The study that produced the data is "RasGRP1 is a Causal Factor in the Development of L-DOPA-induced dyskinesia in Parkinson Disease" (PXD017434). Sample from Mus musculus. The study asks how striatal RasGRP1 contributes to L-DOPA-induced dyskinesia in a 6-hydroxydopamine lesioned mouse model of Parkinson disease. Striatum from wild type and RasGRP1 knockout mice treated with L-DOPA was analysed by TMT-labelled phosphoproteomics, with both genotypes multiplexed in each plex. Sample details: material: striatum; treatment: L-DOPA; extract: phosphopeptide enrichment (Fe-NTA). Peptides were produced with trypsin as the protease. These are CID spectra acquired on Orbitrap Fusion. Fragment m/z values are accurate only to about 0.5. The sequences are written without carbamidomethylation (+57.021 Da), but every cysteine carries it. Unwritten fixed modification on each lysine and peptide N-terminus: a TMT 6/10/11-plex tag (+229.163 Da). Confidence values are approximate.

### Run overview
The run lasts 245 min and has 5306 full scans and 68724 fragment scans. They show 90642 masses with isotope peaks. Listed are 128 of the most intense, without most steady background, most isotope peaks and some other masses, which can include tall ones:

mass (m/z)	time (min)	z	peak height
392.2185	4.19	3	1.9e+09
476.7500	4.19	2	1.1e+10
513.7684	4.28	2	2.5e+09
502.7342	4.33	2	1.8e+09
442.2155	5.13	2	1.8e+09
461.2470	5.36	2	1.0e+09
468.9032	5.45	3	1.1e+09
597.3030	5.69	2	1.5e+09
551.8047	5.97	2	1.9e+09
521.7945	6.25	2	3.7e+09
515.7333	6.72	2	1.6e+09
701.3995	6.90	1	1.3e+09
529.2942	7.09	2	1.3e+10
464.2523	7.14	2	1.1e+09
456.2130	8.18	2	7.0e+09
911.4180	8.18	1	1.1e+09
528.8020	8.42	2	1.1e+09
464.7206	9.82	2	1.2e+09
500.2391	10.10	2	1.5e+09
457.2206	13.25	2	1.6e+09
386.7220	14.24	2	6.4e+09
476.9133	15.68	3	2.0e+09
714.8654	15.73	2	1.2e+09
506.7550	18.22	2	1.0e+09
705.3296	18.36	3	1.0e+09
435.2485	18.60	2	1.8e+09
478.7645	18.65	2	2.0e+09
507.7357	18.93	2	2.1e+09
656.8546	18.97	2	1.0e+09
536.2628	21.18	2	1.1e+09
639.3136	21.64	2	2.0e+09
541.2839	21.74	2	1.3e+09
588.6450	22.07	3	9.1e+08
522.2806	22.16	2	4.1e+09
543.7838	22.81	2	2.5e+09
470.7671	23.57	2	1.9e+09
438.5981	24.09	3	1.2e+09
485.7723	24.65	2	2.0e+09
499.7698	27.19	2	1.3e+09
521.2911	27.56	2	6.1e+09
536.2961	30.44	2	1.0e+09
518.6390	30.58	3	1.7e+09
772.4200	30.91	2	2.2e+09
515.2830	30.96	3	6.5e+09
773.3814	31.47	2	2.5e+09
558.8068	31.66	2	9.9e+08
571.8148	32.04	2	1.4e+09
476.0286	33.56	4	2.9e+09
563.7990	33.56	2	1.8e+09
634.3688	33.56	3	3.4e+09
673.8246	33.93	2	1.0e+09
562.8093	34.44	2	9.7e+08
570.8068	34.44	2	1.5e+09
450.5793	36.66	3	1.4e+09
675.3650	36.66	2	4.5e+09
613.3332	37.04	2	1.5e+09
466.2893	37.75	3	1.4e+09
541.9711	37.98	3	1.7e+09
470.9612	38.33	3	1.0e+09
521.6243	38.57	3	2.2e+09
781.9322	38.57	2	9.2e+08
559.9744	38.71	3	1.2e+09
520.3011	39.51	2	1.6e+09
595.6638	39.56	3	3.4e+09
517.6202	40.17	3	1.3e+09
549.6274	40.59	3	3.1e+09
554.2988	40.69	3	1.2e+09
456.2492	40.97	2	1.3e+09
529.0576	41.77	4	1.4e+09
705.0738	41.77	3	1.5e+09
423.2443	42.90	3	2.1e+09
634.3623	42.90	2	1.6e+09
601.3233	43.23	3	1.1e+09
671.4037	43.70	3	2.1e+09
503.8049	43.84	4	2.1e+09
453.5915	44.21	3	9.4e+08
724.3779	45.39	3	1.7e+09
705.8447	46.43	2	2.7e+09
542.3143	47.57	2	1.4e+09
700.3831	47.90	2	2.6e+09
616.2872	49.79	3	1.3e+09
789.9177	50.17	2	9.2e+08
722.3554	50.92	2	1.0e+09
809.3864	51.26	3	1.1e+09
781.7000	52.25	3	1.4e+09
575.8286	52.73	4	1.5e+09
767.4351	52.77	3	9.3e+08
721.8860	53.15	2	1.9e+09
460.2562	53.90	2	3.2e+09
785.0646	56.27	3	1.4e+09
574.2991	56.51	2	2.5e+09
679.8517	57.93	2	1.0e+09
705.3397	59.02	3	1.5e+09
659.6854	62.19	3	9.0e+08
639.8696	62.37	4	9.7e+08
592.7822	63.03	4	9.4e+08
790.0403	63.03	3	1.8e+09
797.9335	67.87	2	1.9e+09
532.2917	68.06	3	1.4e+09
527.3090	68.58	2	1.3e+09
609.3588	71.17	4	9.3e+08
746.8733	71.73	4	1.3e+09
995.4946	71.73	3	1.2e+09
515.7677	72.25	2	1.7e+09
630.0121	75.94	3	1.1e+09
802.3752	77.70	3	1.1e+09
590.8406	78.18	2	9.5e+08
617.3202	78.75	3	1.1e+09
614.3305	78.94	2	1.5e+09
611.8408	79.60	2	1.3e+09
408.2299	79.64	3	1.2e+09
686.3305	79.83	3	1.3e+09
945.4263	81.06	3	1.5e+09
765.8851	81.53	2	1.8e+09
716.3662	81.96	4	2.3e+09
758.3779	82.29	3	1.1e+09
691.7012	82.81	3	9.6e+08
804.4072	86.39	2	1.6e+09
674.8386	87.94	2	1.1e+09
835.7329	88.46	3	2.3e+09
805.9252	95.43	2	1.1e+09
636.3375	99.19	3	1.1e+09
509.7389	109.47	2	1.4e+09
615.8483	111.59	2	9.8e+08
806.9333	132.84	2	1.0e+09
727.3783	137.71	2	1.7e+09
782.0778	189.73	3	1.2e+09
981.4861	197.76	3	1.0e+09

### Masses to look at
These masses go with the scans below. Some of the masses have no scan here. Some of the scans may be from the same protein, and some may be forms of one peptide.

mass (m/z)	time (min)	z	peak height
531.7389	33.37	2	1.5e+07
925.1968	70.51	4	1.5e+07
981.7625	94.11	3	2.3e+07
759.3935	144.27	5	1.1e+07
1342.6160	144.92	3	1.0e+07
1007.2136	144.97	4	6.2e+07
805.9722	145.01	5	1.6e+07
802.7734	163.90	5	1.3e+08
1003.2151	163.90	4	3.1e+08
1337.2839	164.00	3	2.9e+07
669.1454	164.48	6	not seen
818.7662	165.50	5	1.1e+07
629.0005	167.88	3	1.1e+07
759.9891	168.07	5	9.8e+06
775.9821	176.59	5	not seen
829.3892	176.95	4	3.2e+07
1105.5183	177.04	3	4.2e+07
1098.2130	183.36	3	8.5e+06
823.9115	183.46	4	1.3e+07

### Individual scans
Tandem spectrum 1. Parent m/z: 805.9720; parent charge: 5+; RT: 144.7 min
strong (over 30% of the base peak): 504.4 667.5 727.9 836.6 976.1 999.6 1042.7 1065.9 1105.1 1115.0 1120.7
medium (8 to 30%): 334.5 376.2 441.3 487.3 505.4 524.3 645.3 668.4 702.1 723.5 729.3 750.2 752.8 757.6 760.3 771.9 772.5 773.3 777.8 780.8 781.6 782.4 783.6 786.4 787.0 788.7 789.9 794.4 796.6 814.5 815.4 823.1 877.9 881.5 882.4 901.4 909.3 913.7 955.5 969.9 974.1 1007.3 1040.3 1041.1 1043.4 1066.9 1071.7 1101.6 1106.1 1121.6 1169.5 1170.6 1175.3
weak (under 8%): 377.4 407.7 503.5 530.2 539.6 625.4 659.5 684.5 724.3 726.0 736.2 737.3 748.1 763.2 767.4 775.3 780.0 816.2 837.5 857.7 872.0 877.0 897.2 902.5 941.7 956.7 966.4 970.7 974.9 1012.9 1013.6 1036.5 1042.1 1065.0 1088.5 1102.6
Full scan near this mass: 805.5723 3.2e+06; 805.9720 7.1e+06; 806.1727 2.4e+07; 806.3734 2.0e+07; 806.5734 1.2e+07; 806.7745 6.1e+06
Peptide candidates:
- AELEEM(+15.99)EEVHPS(+79.97)DEEEEETKAESFYQK, 0.98
From: Microtubule-associated protein 1A (Map1a, Q9QYR6)
Assigned peaks:
  976.1 b14++
  504.4 y2+
  667.5 y3+
  1120.7 b17-H3PO4++ or b24+++
  999.6 b21+++
  1042.7 b22+++
  1105.1 b16++
  376.2 y1+
  668.4 y3+ isotope
  901.4 y5+
  505.4 y2+ isotope
  814.5 y4+
  1169.5 b17++
  1101.6 y7+
  377.4 y1+ isotope
  1013.6 y6-NH3+
  1102.6 y7+ isotope
  902.5 y5+ isotope

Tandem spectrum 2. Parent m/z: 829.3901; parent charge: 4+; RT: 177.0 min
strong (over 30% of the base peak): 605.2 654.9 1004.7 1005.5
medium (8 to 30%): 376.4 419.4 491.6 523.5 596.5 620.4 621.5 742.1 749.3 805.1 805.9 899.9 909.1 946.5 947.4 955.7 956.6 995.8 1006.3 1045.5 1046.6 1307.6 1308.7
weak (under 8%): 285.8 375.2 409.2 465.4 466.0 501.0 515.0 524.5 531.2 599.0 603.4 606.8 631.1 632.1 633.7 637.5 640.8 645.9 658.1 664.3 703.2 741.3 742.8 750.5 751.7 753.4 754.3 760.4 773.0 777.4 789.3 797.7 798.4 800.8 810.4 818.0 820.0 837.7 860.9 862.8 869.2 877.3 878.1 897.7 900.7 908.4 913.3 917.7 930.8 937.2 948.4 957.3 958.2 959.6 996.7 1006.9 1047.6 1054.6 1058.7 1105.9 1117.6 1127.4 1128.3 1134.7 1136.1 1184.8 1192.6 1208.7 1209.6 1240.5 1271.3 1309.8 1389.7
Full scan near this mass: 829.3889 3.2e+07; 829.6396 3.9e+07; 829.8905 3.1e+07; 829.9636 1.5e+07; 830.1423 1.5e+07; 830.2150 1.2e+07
Peptide candidates:
- TEATQGLDYVPSAGTIS(+79.97)PTSS(+79.97)LEEDK, 0.40
- TEATQGLDYVPSAGTIS(+79.97)PTS(+79.97)SLEEDK, 0.30
- TEATQGLDYVPSAGTIS(+79.97)PT(+79.97)SSLEEDK, 0.15
The doubt is over which residue is modified.
From: Microtubule-associated protein 1A (Map1a, Q9QYR6)
Assigned peaks, taking the likeliest candidate:
  1004.7 y16++
  1045.5 b8+
  955.7 y16-H3PO4++ or y15++
  620.4 y3+
  947.4 y15-NH3++ or y15-H2O++
  1307.6 b10+
  1308.7 b10+ isotope
  749.3 y4+
  523.5 b8++
  805.1 precursor-H3PO4++++
  376.4 y1+
  1208.7 b9+
  760.4 b5+
  860.9 b15++

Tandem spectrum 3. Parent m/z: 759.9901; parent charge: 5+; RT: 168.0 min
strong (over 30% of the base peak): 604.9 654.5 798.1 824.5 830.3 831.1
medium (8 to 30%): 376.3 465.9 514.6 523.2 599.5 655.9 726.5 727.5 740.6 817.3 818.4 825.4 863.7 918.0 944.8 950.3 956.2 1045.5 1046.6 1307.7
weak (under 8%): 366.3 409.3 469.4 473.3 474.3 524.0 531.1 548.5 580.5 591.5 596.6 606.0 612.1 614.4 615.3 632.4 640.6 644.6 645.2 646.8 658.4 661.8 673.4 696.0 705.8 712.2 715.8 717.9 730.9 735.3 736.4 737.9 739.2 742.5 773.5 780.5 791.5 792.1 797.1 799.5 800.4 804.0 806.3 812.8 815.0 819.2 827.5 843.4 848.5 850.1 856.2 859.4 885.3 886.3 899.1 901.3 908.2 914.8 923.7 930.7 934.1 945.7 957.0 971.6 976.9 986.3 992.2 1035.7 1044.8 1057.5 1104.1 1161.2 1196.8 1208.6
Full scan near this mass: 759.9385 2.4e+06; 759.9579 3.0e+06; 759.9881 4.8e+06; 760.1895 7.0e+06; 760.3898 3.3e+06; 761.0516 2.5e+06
Peptide candidates:
- TEATQGLDYVPSAGTIS(+79.97)PTSSLEEDKGFK, 0.70
- TEATQGLDYVPSAGT(+79.97)ISPTSSLEEDKGFK, 0.10
- TEATQGLDYVPS(+79.97)AGTISPTSSLEEDKGFK, 0.10
The doubt is over which residue is modified.
From: Microtubule-associated protein 1A (Map1a, Q9QYR6)
Assigned peaks, taking the likeliest candidate:
  830.3 y19+++
  654.5 b10++
  604.9 b9++
  798.1 y18+++
  824.5 y19-H2O+++
  465.9 b7++
  863.7 y20+++
  740.6 precursor-H3PO4^5
  956.2 y22+++
  523.2 y2+
  655.9 y7++
  1045.5 b8+
  817.3 b6+
  726.5 y15+++
  1046.6 b8+ isotope
  376.3 y1+
  1307.7 b10+
  1208.6 b9+
  632.4 b4+
  524.0 y2+ isotope
  531.1 b3+

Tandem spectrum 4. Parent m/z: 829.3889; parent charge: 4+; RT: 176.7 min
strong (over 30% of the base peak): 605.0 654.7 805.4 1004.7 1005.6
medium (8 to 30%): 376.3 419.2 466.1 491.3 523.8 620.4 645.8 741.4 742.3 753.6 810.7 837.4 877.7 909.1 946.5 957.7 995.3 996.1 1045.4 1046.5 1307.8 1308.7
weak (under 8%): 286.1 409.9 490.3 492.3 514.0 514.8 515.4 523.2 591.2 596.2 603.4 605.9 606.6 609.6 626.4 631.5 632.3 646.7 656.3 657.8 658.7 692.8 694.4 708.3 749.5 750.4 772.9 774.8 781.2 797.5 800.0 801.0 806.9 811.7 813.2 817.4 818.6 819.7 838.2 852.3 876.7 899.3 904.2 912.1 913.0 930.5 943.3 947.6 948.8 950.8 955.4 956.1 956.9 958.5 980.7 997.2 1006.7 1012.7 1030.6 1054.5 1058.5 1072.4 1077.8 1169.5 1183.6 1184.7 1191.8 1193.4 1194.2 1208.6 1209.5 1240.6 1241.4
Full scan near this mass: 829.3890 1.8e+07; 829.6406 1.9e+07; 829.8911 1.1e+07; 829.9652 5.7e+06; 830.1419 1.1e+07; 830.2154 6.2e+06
Peptide candidates:
- TEATQGLDYVPSAGTIS(+79.97)PTSS(+79.97)LEEDK, 0.40
- TEATQGLDYVPSAGTIS(+79.97)PTS(+79.97)SLEEDK, 0.30
- TEATQGLDYVPSAGTIS(+79.97)PT(+79.97)SSLEEDK, 0.10
The doubt is over which residue is modified.
From: Microtubule-associated protein 1A (Map1a, Q9QYR6), if the peptide is right
Assigned peaks, taking the likeliest candidate:
  1004.7 y16++
  605.0 b9++
  620.4 y3+
  1307.8 b10+
  376.3 y1+
  741.4 y10++
  491.3 y2+
  1308.7 b10+ isotope
  810.7 b14++
  1208.6 b9+
  930.5 b7+
  1209.5 b9+ isotope
  817.4 b6+
  492.3 y2+ isotope

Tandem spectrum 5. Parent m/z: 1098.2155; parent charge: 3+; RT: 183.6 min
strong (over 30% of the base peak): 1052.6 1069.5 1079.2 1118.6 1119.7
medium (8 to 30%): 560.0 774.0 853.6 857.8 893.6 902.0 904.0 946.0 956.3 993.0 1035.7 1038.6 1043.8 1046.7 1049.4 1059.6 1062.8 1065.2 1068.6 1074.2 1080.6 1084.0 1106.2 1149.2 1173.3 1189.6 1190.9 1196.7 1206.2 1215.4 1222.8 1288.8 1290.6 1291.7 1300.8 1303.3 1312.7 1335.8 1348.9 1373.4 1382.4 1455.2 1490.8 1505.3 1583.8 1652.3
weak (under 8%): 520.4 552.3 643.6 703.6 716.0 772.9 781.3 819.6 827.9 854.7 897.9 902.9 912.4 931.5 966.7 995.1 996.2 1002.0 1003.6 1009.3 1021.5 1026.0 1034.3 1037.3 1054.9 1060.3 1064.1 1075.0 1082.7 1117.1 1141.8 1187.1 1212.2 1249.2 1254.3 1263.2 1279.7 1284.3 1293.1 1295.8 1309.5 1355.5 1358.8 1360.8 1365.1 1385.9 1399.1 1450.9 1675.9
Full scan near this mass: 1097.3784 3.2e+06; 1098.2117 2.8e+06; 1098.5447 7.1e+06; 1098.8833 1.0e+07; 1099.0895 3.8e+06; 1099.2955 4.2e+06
Peptide candidates:
- LSSFATSVAEDQS(+79.97)VASLTAPQTEETGK, 0.30
- LSSFATS(+79.97)VAEDQSVASLTAPQTEETGK, 0.15
- LSS(+79.97)FATSVAEDQSVASLTAPQTEETGK, 0.15
- LS(+79.97)SFATSVAEDQSVASLTAPQTEETGK, 0.15
The doubt is over which residue is modified.
From: Microtubule-associated protein 1A (Map1a, Q9QYR6), if the peptide is right
Assigned peaks, taking the likeliest candidate:
  1118.6 y8+
  1079.2 b19-H2O++
  1052.6 b18++
  1119.7 y8+ isotope
  1290.6 y10+
  993.0 b17-H2O++
  902.0 b15++
  560.0 y8++
  1189.6 y9+
  1222.8 b10+
  1291.7 y10+ isotope
  893.6 y6+
  1490.8 y12+
  1279.7 y22++
  781.3 y13++
  1021.5 y7+
  1002.0 b17++

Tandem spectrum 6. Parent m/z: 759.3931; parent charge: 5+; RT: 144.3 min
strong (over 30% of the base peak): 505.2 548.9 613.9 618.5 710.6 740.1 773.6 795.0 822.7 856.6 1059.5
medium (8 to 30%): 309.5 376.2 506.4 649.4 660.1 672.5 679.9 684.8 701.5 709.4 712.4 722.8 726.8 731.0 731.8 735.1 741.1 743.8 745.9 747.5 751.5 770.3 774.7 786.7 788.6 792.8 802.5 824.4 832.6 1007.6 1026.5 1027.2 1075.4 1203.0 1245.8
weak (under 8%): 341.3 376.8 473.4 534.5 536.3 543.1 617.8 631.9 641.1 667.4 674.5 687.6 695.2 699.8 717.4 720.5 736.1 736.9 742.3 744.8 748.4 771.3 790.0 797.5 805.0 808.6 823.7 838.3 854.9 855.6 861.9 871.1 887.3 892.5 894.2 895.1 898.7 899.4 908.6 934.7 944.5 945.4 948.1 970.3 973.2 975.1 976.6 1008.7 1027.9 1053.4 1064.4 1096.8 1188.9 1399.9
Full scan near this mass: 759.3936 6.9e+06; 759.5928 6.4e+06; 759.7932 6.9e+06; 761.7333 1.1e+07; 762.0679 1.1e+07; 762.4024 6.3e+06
Peptide candidates:
- EAELTPENIAAAREES(+79.97)EPEVKEDVIEK, 0.95
From: Microtubule-associated protein 1A (Map1a, Q9QYR6)
Assigned peaks:
  1059.5 b24+++
  856.6 y18+++
  505.2 y2+
  613.9 b9++
  773.6 b5+
  822.7 y10++
  618.5 y3+
  740.1 precursor-H3PO4^5
  672.5 b4+
  1007.6 y22+++
  506.4 y2+ isotope
  1075.4 b18-H3PO4++ or b17++
  832.6 y5+
  376.2 y1+
  774.7 b5+ isotope
  660.1 y7++

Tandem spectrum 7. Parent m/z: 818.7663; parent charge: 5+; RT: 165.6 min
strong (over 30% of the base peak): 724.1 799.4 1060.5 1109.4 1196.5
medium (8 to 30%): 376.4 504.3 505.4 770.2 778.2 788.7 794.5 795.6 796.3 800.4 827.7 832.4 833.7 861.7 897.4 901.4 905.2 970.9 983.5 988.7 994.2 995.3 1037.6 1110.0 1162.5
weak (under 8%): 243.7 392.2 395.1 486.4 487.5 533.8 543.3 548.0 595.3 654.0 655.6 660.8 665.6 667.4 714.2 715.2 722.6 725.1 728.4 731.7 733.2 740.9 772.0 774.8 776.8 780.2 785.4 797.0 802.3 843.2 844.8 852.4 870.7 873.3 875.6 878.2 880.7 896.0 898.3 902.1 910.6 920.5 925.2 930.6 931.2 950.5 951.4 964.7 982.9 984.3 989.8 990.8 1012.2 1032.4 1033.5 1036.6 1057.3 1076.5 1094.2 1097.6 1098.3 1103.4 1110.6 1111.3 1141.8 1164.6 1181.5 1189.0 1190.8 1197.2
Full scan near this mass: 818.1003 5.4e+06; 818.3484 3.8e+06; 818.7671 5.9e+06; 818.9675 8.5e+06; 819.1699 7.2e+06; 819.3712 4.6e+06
Relative to scan 1, the neutral mass is about 63.97 Da heavier. The peaks in common include that scan's y1+, y2+ and y3+.
Peptide candidates:
- AELEEMEEVHPS(+79.97)DEEEEETKAES(+79.97)FYQK, 0.85
- AELEEMEEVHPS(+79.97)DEEEEET(+79.97)KAESFYQK, 0.05
The doubt is over which residue is modified.
From: Microtubule-associated protein 1A (Map1a, Q9QYR6)
Assigned peaks, taking the likeliest candidate:
  799.4 precursor-H3PO4^5
  1109.4 b24-H3PO4+++
  1060.5 b23-H3PO4+++
  1196.5 b25+++
  376.4 y1+
  504.3 y2+
  994.2 b21+++
  770.2 y8++
  983.5 b15-H3PO4++
  1162.5 a8+
  667.4 y3+
  543.3 b3+
  1181.5 y7+
  797.0 b12-H3PO4++

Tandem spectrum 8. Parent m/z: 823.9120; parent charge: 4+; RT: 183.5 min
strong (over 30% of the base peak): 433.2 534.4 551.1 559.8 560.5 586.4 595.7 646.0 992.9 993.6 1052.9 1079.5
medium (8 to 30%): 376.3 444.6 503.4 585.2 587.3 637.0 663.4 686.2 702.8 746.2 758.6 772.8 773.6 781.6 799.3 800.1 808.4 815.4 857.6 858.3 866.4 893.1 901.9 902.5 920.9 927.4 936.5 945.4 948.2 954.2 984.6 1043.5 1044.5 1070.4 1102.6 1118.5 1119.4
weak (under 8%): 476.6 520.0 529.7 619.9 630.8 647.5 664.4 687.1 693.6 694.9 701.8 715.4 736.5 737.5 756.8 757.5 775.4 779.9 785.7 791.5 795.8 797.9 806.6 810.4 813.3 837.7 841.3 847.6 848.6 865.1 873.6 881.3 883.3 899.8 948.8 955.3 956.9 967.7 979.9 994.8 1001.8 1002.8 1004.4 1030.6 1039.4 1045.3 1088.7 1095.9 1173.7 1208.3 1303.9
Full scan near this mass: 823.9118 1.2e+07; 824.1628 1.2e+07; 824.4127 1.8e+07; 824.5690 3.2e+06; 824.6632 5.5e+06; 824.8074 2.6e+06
Peptide candidates:
- LSS(+79.97)FATSVAEDQSVASLTAPQTEETGK, 0.35
- LS(+79.97)SFATSVAEDQSVASLTAPQTEETGK, 0.30
- LSSFATS(+79.97)VAEDQSVASLTAPQTEETGK, 0.20
- LSSFAT(+79.97)SVAEDQSVASLTAPQTEETGK, 0.15
The doubt is over which residue is modified.
From: Microtubule-associated protein 1A (Map1a, Q9QYR6)
Assigned peaks, taking the likeliest candidate:
  1052.9 b18++
  595.7 y9++
  559.8 y8++
  646.0 y10++
  433.2 y2+
  992.9 b17-H2O++
  534.4 y3+
  857.6 b14-H2O++
  936.5 b16-H2O++
  746.2 y12++
  901.9 b15++
  1043.5 b18-H2O++
  376.3 y1+
  663.4 y4+
  815.4 b5+
  781.6 y13++
  893.1 b15-H2O++
  945.4 b16++
  866.4 b14++
  1118.5 y8+
  1102.6 b8+
  664.4 y4+ isotope
  1173.7 b9+

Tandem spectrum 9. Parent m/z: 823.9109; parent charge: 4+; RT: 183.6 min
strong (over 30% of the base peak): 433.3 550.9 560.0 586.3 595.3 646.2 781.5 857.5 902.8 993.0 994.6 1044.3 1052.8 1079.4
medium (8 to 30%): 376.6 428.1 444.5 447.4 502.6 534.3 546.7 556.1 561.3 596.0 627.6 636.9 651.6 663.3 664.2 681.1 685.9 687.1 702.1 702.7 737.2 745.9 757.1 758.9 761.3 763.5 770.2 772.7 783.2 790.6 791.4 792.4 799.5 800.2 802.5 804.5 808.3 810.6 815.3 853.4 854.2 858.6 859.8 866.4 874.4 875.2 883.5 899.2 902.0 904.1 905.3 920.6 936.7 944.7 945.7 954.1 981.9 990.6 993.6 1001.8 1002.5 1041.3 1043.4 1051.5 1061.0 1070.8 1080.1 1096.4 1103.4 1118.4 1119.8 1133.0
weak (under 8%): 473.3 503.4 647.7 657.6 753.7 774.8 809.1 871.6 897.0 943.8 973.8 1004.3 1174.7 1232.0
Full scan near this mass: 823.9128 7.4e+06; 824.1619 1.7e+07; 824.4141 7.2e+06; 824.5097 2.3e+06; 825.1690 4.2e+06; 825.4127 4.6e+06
Peptide candidates:
- LSS(+79.97)FATSVAEDQSVASLTAPQTEETGK, 0.35
- LS(+79.97)SFATSVAEDQSVASLTAPQTEETGK, 0.35
- LSSFATS(+79.97)VAEDQSVASLTAPQTEETGK, 0.10
- LSSFAT(+79.97)SVAEDQSVASLTAPQTEETGK, 0.10
The doubt is over which residue is modified.
From: Microtubule-associated protein 1A (Map1a, Q9QYR6)
Assigned peaks, taking the likeliest candidate:
  1052.8 b18++
  560.0 y8++
  857.5 b14-H2O++
  595.3 y9++
  993.0 b17-H2O++
  433.3 y2+
  781.5 y13++
  1118.4 y8+
  902.0 b15++
  663.3 y4+
  534.3 y3+
  815.3 b5+
  874.4 y15++
  866.4 b14++
  799.5 precursor-H3PO4++++
  664.2 y4+ isotope

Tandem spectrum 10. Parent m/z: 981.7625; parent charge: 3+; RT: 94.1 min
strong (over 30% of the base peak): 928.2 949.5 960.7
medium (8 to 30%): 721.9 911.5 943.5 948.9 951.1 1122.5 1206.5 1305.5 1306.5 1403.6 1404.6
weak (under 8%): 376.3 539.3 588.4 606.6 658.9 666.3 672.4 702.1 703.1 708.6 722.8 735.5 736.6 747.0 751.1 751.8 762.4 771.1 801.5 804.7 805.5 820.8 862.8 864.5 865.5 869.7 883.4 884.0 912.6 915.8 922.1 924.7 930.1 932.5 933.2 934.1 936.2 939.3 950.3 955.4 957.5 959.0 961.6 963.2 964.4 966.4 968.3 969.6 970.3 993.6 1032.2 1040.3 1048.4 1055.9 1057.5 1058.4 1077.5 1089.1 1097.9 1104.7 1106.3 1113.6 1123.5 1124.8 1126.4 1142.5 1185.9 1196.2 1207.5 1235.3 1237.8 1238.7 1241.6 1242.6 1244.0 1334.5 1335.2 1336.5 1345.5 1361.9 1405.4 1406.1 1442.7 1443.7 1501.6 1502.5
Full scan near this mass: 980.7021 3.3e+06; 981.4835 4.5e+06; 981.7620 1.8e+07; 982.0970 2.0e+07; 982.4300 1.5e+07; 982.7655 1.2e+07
Peptide candidates:
- AELEEM(+15.99)EEVHPS(+79.97)DEEEEETK, 0.99
From: Microtubule-associated protein 1A (Map1a, Q9QYR6)
Assigned peaks:
  949.5 precursor-H3PO4+++
  1403.6 y10-H3PO4+
  1305.5 b9+
  911.5 b13++
  721.9 b10++
  1122.5 y7+
  1206.5 b8+
  1207.5 b8+ isotope
  735.5 y4+
  1501.6 y10+
  801.5 b5+
  864.5 y5+
  1502.5 y10+ isotope
  1442.7 b10+
  993.6 y6+
  1123.5 y7+ isotope
  672.4 b4+
  736.6 y4+ isotope

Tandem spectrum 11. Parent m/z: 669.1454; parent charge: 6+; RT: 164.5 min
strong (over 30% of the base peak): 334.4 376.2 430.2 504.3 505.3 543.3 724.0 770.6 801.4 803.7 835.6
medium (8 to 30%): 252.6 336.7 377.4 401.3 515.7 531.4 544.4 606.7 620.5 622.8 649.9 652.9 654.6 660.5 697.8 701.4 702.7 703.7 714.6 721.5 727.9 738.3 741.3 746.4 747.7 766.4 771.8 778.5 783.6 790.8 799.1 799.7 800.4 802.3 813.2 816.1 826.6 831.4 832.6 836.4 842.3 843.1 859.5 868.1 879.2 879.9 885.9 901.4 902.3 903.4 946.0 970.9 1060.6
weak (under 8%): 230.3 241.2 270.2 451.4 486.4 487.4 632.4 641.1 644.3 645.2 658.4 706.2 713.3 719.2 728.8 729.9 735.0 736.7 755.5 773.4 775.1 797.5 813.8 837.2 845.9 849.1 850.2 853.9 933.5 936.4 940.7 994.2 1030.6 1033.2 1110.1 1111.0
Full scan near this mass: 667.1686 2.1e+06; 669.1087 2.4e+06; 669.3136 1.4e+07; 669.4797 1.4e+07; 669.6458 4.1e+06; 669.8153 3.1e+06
Against scan 7, the neutral mass is about 79.97 Da lighter. The peaks in common include scan 7's b3+, y1+ and y2+.
Peptide candidates:
- AELEEMEEVHPS(+79.97)DEEEEETKAESFYQK, 0.60
- AELEEMEEVHPSDEEEEET(+79.97)KAESFYQK, 0.35
The doubt is over which residue is modified.
From: Microtubule-associated protein 1A (Map1a, Q9QYR6)
Assigned peaks, taking the likeliest candidate:
  504.3 y2+
  376.2 y1+
  543.3 b3+
  801.4 b5+
  334.4 y3++
  430.2 b2+
  505.3 y2+ isotope
  802.3 b5+ isotope
  377.4 y1+ isotope
  544.4 b3+ isotope
  901.4 y5+
  652.9 precursor-H3PO4^6
  515.7 y6++
  773.4 a5+
  486.4 y2-H2O+
  845.9 b12++
  644.3 a4+
  1030.6 y6+

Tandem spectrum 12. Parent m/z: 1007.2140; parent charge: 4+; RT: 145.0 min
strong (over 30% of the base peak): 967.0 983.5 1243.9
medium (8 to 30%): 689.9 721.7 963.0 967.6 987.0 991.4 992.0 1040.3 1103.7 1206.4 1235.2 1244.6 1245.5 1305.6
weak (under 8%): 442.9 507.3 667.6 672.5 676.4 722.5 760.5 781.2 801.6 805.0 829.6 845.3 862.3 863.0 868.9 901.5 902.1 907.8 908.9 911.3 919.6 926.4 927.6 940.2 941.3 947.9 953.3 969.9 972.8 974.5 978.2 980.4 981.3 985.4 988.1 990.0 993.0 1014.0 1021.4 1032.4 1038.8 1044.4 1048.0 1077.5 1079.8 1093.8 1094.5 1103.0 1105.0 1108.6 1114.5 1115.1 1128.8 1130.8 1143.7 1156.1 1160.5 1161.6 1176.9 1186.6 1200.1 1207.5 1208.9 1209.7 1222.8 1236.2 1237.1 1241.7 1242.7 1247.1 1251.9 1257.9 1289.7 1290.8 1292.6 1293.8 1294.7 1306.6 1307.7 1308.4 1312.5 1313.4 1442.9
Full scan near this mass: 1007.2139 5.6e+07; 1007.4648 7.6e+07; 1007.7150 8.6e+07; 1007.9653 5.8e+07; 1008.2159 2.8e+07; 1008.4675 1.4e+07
Compared with scan 10, the neutral mass is about 1082.56 Da heavier. Shared peaks include that scan's b4+, b8+, b9+ and b10++.
Peptide candidates:
- AELEEM(+15.99)EEVHPS(+79.97)DEEEEETKAESFYQK, 0.98
From: Microtubule-associated protein 1A (Map1a, Q9QYR6)
Assigned peaks:
  967.0 b14-H2O++ or b21-H3PO4+++
  1244.6 y16++
  991.4 b15-H3PO4++
  1040.3 b15++
  1305.6 b9+
  1235.2 y16-H2O++
  1206.4 b8+
  721.7 b10++
  1306.6 b9+ isotope
  901.5 y5+
  1207.5 b8+ isotope
  672.5 b4+
  1077.5 b7+

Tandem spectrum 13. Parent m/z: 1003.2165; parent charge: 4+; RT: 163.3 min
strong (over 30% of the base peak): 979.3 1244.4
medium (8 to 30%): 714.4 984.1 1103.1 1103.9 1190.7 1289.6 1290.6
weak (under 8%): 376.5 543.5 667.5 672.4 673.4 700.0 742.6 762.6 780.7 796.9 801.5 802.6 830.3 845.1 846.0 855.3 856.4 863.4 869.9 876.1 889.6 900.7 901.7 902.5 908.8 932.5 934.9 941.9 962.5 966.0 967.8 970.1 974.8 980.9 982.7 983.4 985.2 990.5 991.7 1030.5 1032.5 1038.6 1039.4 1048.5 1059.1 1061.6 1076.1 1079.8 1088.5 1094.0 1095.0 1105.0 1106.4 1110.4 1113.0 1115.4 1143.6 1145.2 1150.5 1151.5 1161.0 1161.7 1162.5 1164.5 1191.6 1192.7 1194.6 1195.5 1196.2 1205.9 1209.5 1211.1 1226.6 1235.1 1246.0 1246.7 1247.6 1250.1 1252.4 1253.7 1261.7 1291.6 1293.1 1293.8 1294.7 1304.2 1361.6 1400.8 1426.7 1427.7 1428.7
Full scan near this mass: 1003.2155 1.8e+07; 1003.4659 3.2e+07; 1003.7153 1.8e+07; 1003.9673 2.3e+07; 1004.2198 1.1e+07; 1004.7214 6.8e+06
Compared with scan 12, the neutral mass is about 15.99 Da lighter. Shared peaks include scan 12's y5+ and y16++. Shifted by that mass: scan 12's b7+ to 1061.6, b8+ to 1190.7, b9+ to 1289.6.
Peptide candidates:
- AELEEMEEVHPS(+79.97)DEEEEETKAESFYQK, 0.98
From: Microtubule-associated protein 1A (Map1a, Q9QYR6)
Assigned peaks:
  1244.4 y16++
  1289.6 b9+
  1103.1 y14++
  1290.6 b9+ isotope
  1190.7 b8+
  1191.6 b8+ isotope
  801.5 b5+
  1427.7 b10+ isotope
  1426.7 b10+
  1061.6 b7+
  901.7 y5+
  667.5 y3+
  932.5 b6+
  802.6 b5+ isotope

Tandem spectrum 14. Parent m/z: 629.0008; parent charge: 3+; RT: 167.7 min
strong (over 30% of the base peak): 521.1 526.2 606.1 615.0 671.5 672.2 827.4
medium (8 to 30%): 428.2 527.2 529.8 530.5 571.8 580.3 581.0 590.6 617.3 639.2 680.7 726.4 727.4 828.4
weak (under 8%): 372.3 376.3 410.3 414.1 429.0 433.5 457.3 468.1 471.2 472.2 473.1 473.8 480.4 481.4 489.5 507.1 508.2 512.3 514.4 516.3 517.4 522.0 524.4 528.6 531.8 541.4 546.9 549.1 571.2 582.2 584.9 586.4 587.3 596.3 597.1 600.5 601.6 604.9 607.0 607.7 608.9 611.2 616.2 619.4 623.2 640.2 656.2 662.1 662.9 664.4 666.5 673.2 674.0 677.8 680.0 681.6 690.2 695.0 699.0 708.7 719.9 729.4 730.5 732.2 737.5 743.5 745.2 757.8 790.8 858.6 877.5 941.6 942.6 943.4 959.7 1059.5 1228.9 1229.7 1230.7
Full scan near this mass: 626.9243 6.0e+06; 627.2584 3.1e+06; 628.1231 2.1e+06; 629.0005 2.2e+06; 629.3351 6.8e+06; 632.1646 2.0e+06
Peptide candidates:
- SSLLLDTVTSIPSS(+79.97)R, 0.65
- SSLLLDTVTSIPS(+79.97)SR, 0.35
The doubt is over which residue is modified.
From: Microtubule-associated protein 1A (Map1a, Q9QYR6)
Assigned peaks, taking the likeliest candidate:
  671.5 b11-H2O++
  526.2 y4+
  521.1 b8-H2O++
  615.0 b10-H2O++
  827.4 y7+
  527.2 y4+ isotope
  580.3 b9++
  529.8 b8++
  828.4 y7+ isotope
  726.4 y6+
  428.2 y4-H3PO4+
  680.7 b11++
  639.2 y5+
  571.8 y10++
  727.4 y6+ isotope
  480.4 b7++
  640.2 y5+ isotope
  517.4 b3+
  729.4 y7-H3PO4+
  376.3 a2+
  743.5 b5+
  541.4 y5-H3PO4+
  959.7 b7+
  858.6 b6+
  730.5 y7-H3PO4+ isotope

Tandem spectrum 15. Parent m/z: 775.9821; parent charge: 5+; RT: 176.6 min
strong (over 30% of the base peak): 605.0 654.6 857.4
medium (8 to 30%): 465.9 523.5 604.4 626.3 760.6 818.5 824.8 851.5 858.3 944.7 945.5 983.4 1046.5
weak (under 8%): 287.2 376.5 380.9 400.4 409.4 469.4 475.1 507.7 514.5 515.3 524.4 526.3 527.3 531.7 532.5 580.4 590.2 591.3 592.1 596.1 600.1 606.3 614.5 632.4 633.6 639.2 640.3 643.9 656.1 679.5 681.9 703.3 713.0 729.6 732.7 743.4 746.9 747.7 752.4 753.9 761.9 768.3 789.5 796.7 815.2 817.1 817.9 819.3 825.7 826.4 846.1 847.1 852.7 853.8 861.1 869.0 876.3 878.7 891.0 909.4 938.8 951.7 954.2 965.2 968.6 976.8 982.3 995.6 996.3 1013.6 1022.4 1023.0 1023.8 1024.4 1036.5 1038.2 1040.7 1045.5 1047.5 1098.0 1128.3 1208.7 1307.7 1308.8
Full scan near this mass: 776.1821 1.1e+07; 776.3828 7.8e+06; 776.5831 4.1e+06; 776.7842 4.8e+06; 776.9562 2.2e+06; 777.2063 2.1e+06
Peptide candidates:
- TEATQGLDYVPSAGTIS(+79.97)PTSS(+79.97)LEEDKGFK, 0.40
- TEATQGLDYVPSAGTIS(+79.97)PTS(+79.97)SLEEDKGFK, 0.15
- TEATQGLDYVPS(+79.97)AGTISPTSS(+79.97)LEEDKGFK, 0.10
- TEATQGLDYVPS(+79.97)AGTIS(+79.97)PTSSLEEDKGFK, 0.10
The doubt is over which residue is modified.
From: Microtubule-associated protein 1A (Map1a, Q9QYR6), if the peptide is right
Assigned peaks, taking the likeliest candidate:
  857.4 y19+++
  654.6 b10++
  605.0 b9++
  824.8 y19-H3PO4+++ or y18+++
  523.5 y2+
  465.9 b7++
  760.6 b5+
  944.7 y21+++
  604.4 a4+
  580.4 y3+
  376.5 y1+
  1045.5 b8+
  1307.7 b10+
  1208.7 b9+
  614.5 b4-H2O+
  524.4 y2+ isotope

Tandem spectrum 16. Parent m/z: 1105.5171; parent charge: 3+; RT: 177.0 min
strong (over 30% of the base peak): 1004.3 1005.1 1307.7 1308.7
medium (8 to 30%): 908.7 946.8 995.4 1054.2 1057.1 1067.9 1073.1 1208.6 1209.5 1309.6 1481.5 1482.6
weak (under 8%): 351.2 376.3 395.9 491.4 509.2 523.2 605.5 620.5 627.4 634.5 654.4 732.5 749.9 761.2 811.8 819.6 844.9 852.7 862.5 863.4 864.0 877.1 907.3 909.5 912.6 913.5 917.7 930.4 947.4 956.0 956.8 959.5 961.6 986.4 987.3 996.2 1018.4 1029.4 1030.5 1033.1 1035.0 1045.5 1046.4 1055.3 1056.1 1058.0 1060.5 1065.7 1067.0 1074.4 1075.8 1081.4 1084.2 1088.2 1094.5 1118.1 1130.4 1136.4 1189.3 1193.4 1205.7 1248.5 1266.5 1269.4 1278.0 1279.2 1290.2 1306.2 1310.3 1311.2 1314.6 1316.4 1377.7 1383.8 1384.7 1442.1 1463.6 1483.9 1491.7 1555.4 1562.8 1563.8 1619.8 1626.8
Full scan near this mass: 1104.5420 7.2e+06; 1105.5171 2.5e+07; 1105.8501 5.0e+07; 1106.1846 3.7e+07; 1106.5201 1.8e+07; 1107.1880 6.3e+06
Peptide candidates:
- TEATQGLDYVPSAGTIS(+79.97)PTSS(+79.97)LEEDK, 0.85
- TEATQGLDYVPSAGTIS(+79.97)PTS(+79.97)SLEEDK, 0.05
The doubt is over which residue is modified.
From: Microtubule-associated protein 1A (Map1a, Q9QYR6)
Assigned peaks, taking the likeliest candidate:
  1307.7 b10+
  1308.7 b10+ isotope
  1004.3 y16++
  1073.1 precursor-H3PO4+++
  995.4 y16-H2O++
  1054.2 y17++
  1208.6 b9+
  1481.5 y10+
  908.7 b16-H2O++
  1209.5 b9+ isotope
  946.8 y15-H2O++
  877.1 y13++
  1029.4 y6+
  1278.0 y21++
  1314.6 y9+
  1562.8 b13+
  491.4 y2+
  862.5 y5+
  930.4 b7+
  1030.5 y6+ isotope
  1491.7 b12+
  620.5 y3+
  1619.8 b14+
  376.3 y1+
  1018.4 y7-H3PO4+

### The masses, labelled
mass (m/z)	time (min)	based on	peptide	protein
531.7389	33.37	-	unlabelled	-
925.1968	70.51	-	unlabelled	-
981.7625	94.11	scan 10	AELEEM(+15.99)EEVHPS(+79.97)DEEEEETK	Map1a
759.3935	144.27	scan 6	EAELTPENIAAAREES(+79.97)EPEVKEDVIEK	Map1a
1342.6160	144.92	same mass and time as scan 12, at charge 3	AELEEM(+15.99)EEVHPS(+79.97)DEEEEETKAESFYQK	Map1a
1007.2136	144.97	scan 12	AELEEM(+15.99)EEVHPS(+79.97)DEEEEETKAESFYQK	Map1a
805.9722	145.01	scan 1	AELEEM(+15.99)EEVHPS(+79.97)DEEEEETKAESFYQK	Map1a
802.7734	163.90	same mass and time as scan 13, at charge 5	AELEEMEEVHPS(+79.97)DEEEEETKAESFYQK	Map1a
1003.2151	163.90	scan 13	AELEEMEEVHPS(+79.97)DEEEEETKAESFYQK	Map1a
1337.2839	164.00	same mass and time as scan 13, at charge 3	AELEEMEEVHPS(+79.97)DEEEEETKAESFYQK	Map1a
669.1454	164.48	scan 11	AELEEMEEVHPS(+79.97)DEEEEETKAESFYQK (site uncertain)	Map1a
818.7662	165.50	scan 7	AELEEMEEVHPS(+79.97)DEEEEETKAES(+79.97)FYQK (site uncertain)	Map1a
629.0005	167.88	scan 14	SSLLLDTVTSIPSS(+79.97)R (site uncertain)	Map1a
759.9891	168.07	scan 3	TEATQGLDYVPSAGTIS(+79.97)PTSSLEEDKGFK (site uncertain)	Map1a
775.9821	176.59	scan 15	TEATQGLDYVPSAGTIS(+79.97)PTSS(+79.97)LEEDKGFK (only a guess)	Map1a, if the peptide is right
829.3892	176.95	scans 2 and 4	TEATQGLDYVPSAGTIS(+79.97)PTSS(+79.97)LEEDK (site uncertain)	Map1a
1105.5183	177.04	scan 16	TEATQGLDYVPSAGTIS(+79.97)PTSS(+79.97)LEEDK (site uncertain)	Map1a
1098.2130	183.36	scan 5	LSSFATSVAEDQS(+79.97)VASLTAPQTEETGK (only a guess)	Map1a, if the peptide is right
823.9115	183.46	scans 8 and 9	LSS(+79.97)FATSVAEDQSVASLTAPQTEETGK (site uncertain)	Map1a

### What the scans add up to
- Scans 1, 2, 3, 6, 7, 8, 9, 10, 11, 12, 13, 14 and 16: 7 peptides of Microtubule-associated protein 1A (Map1a, Q9QYR6). These scans cover residues 629-682 and 837-907 of its 2776 residues. Scans 4, 5 and 15 may belong here too.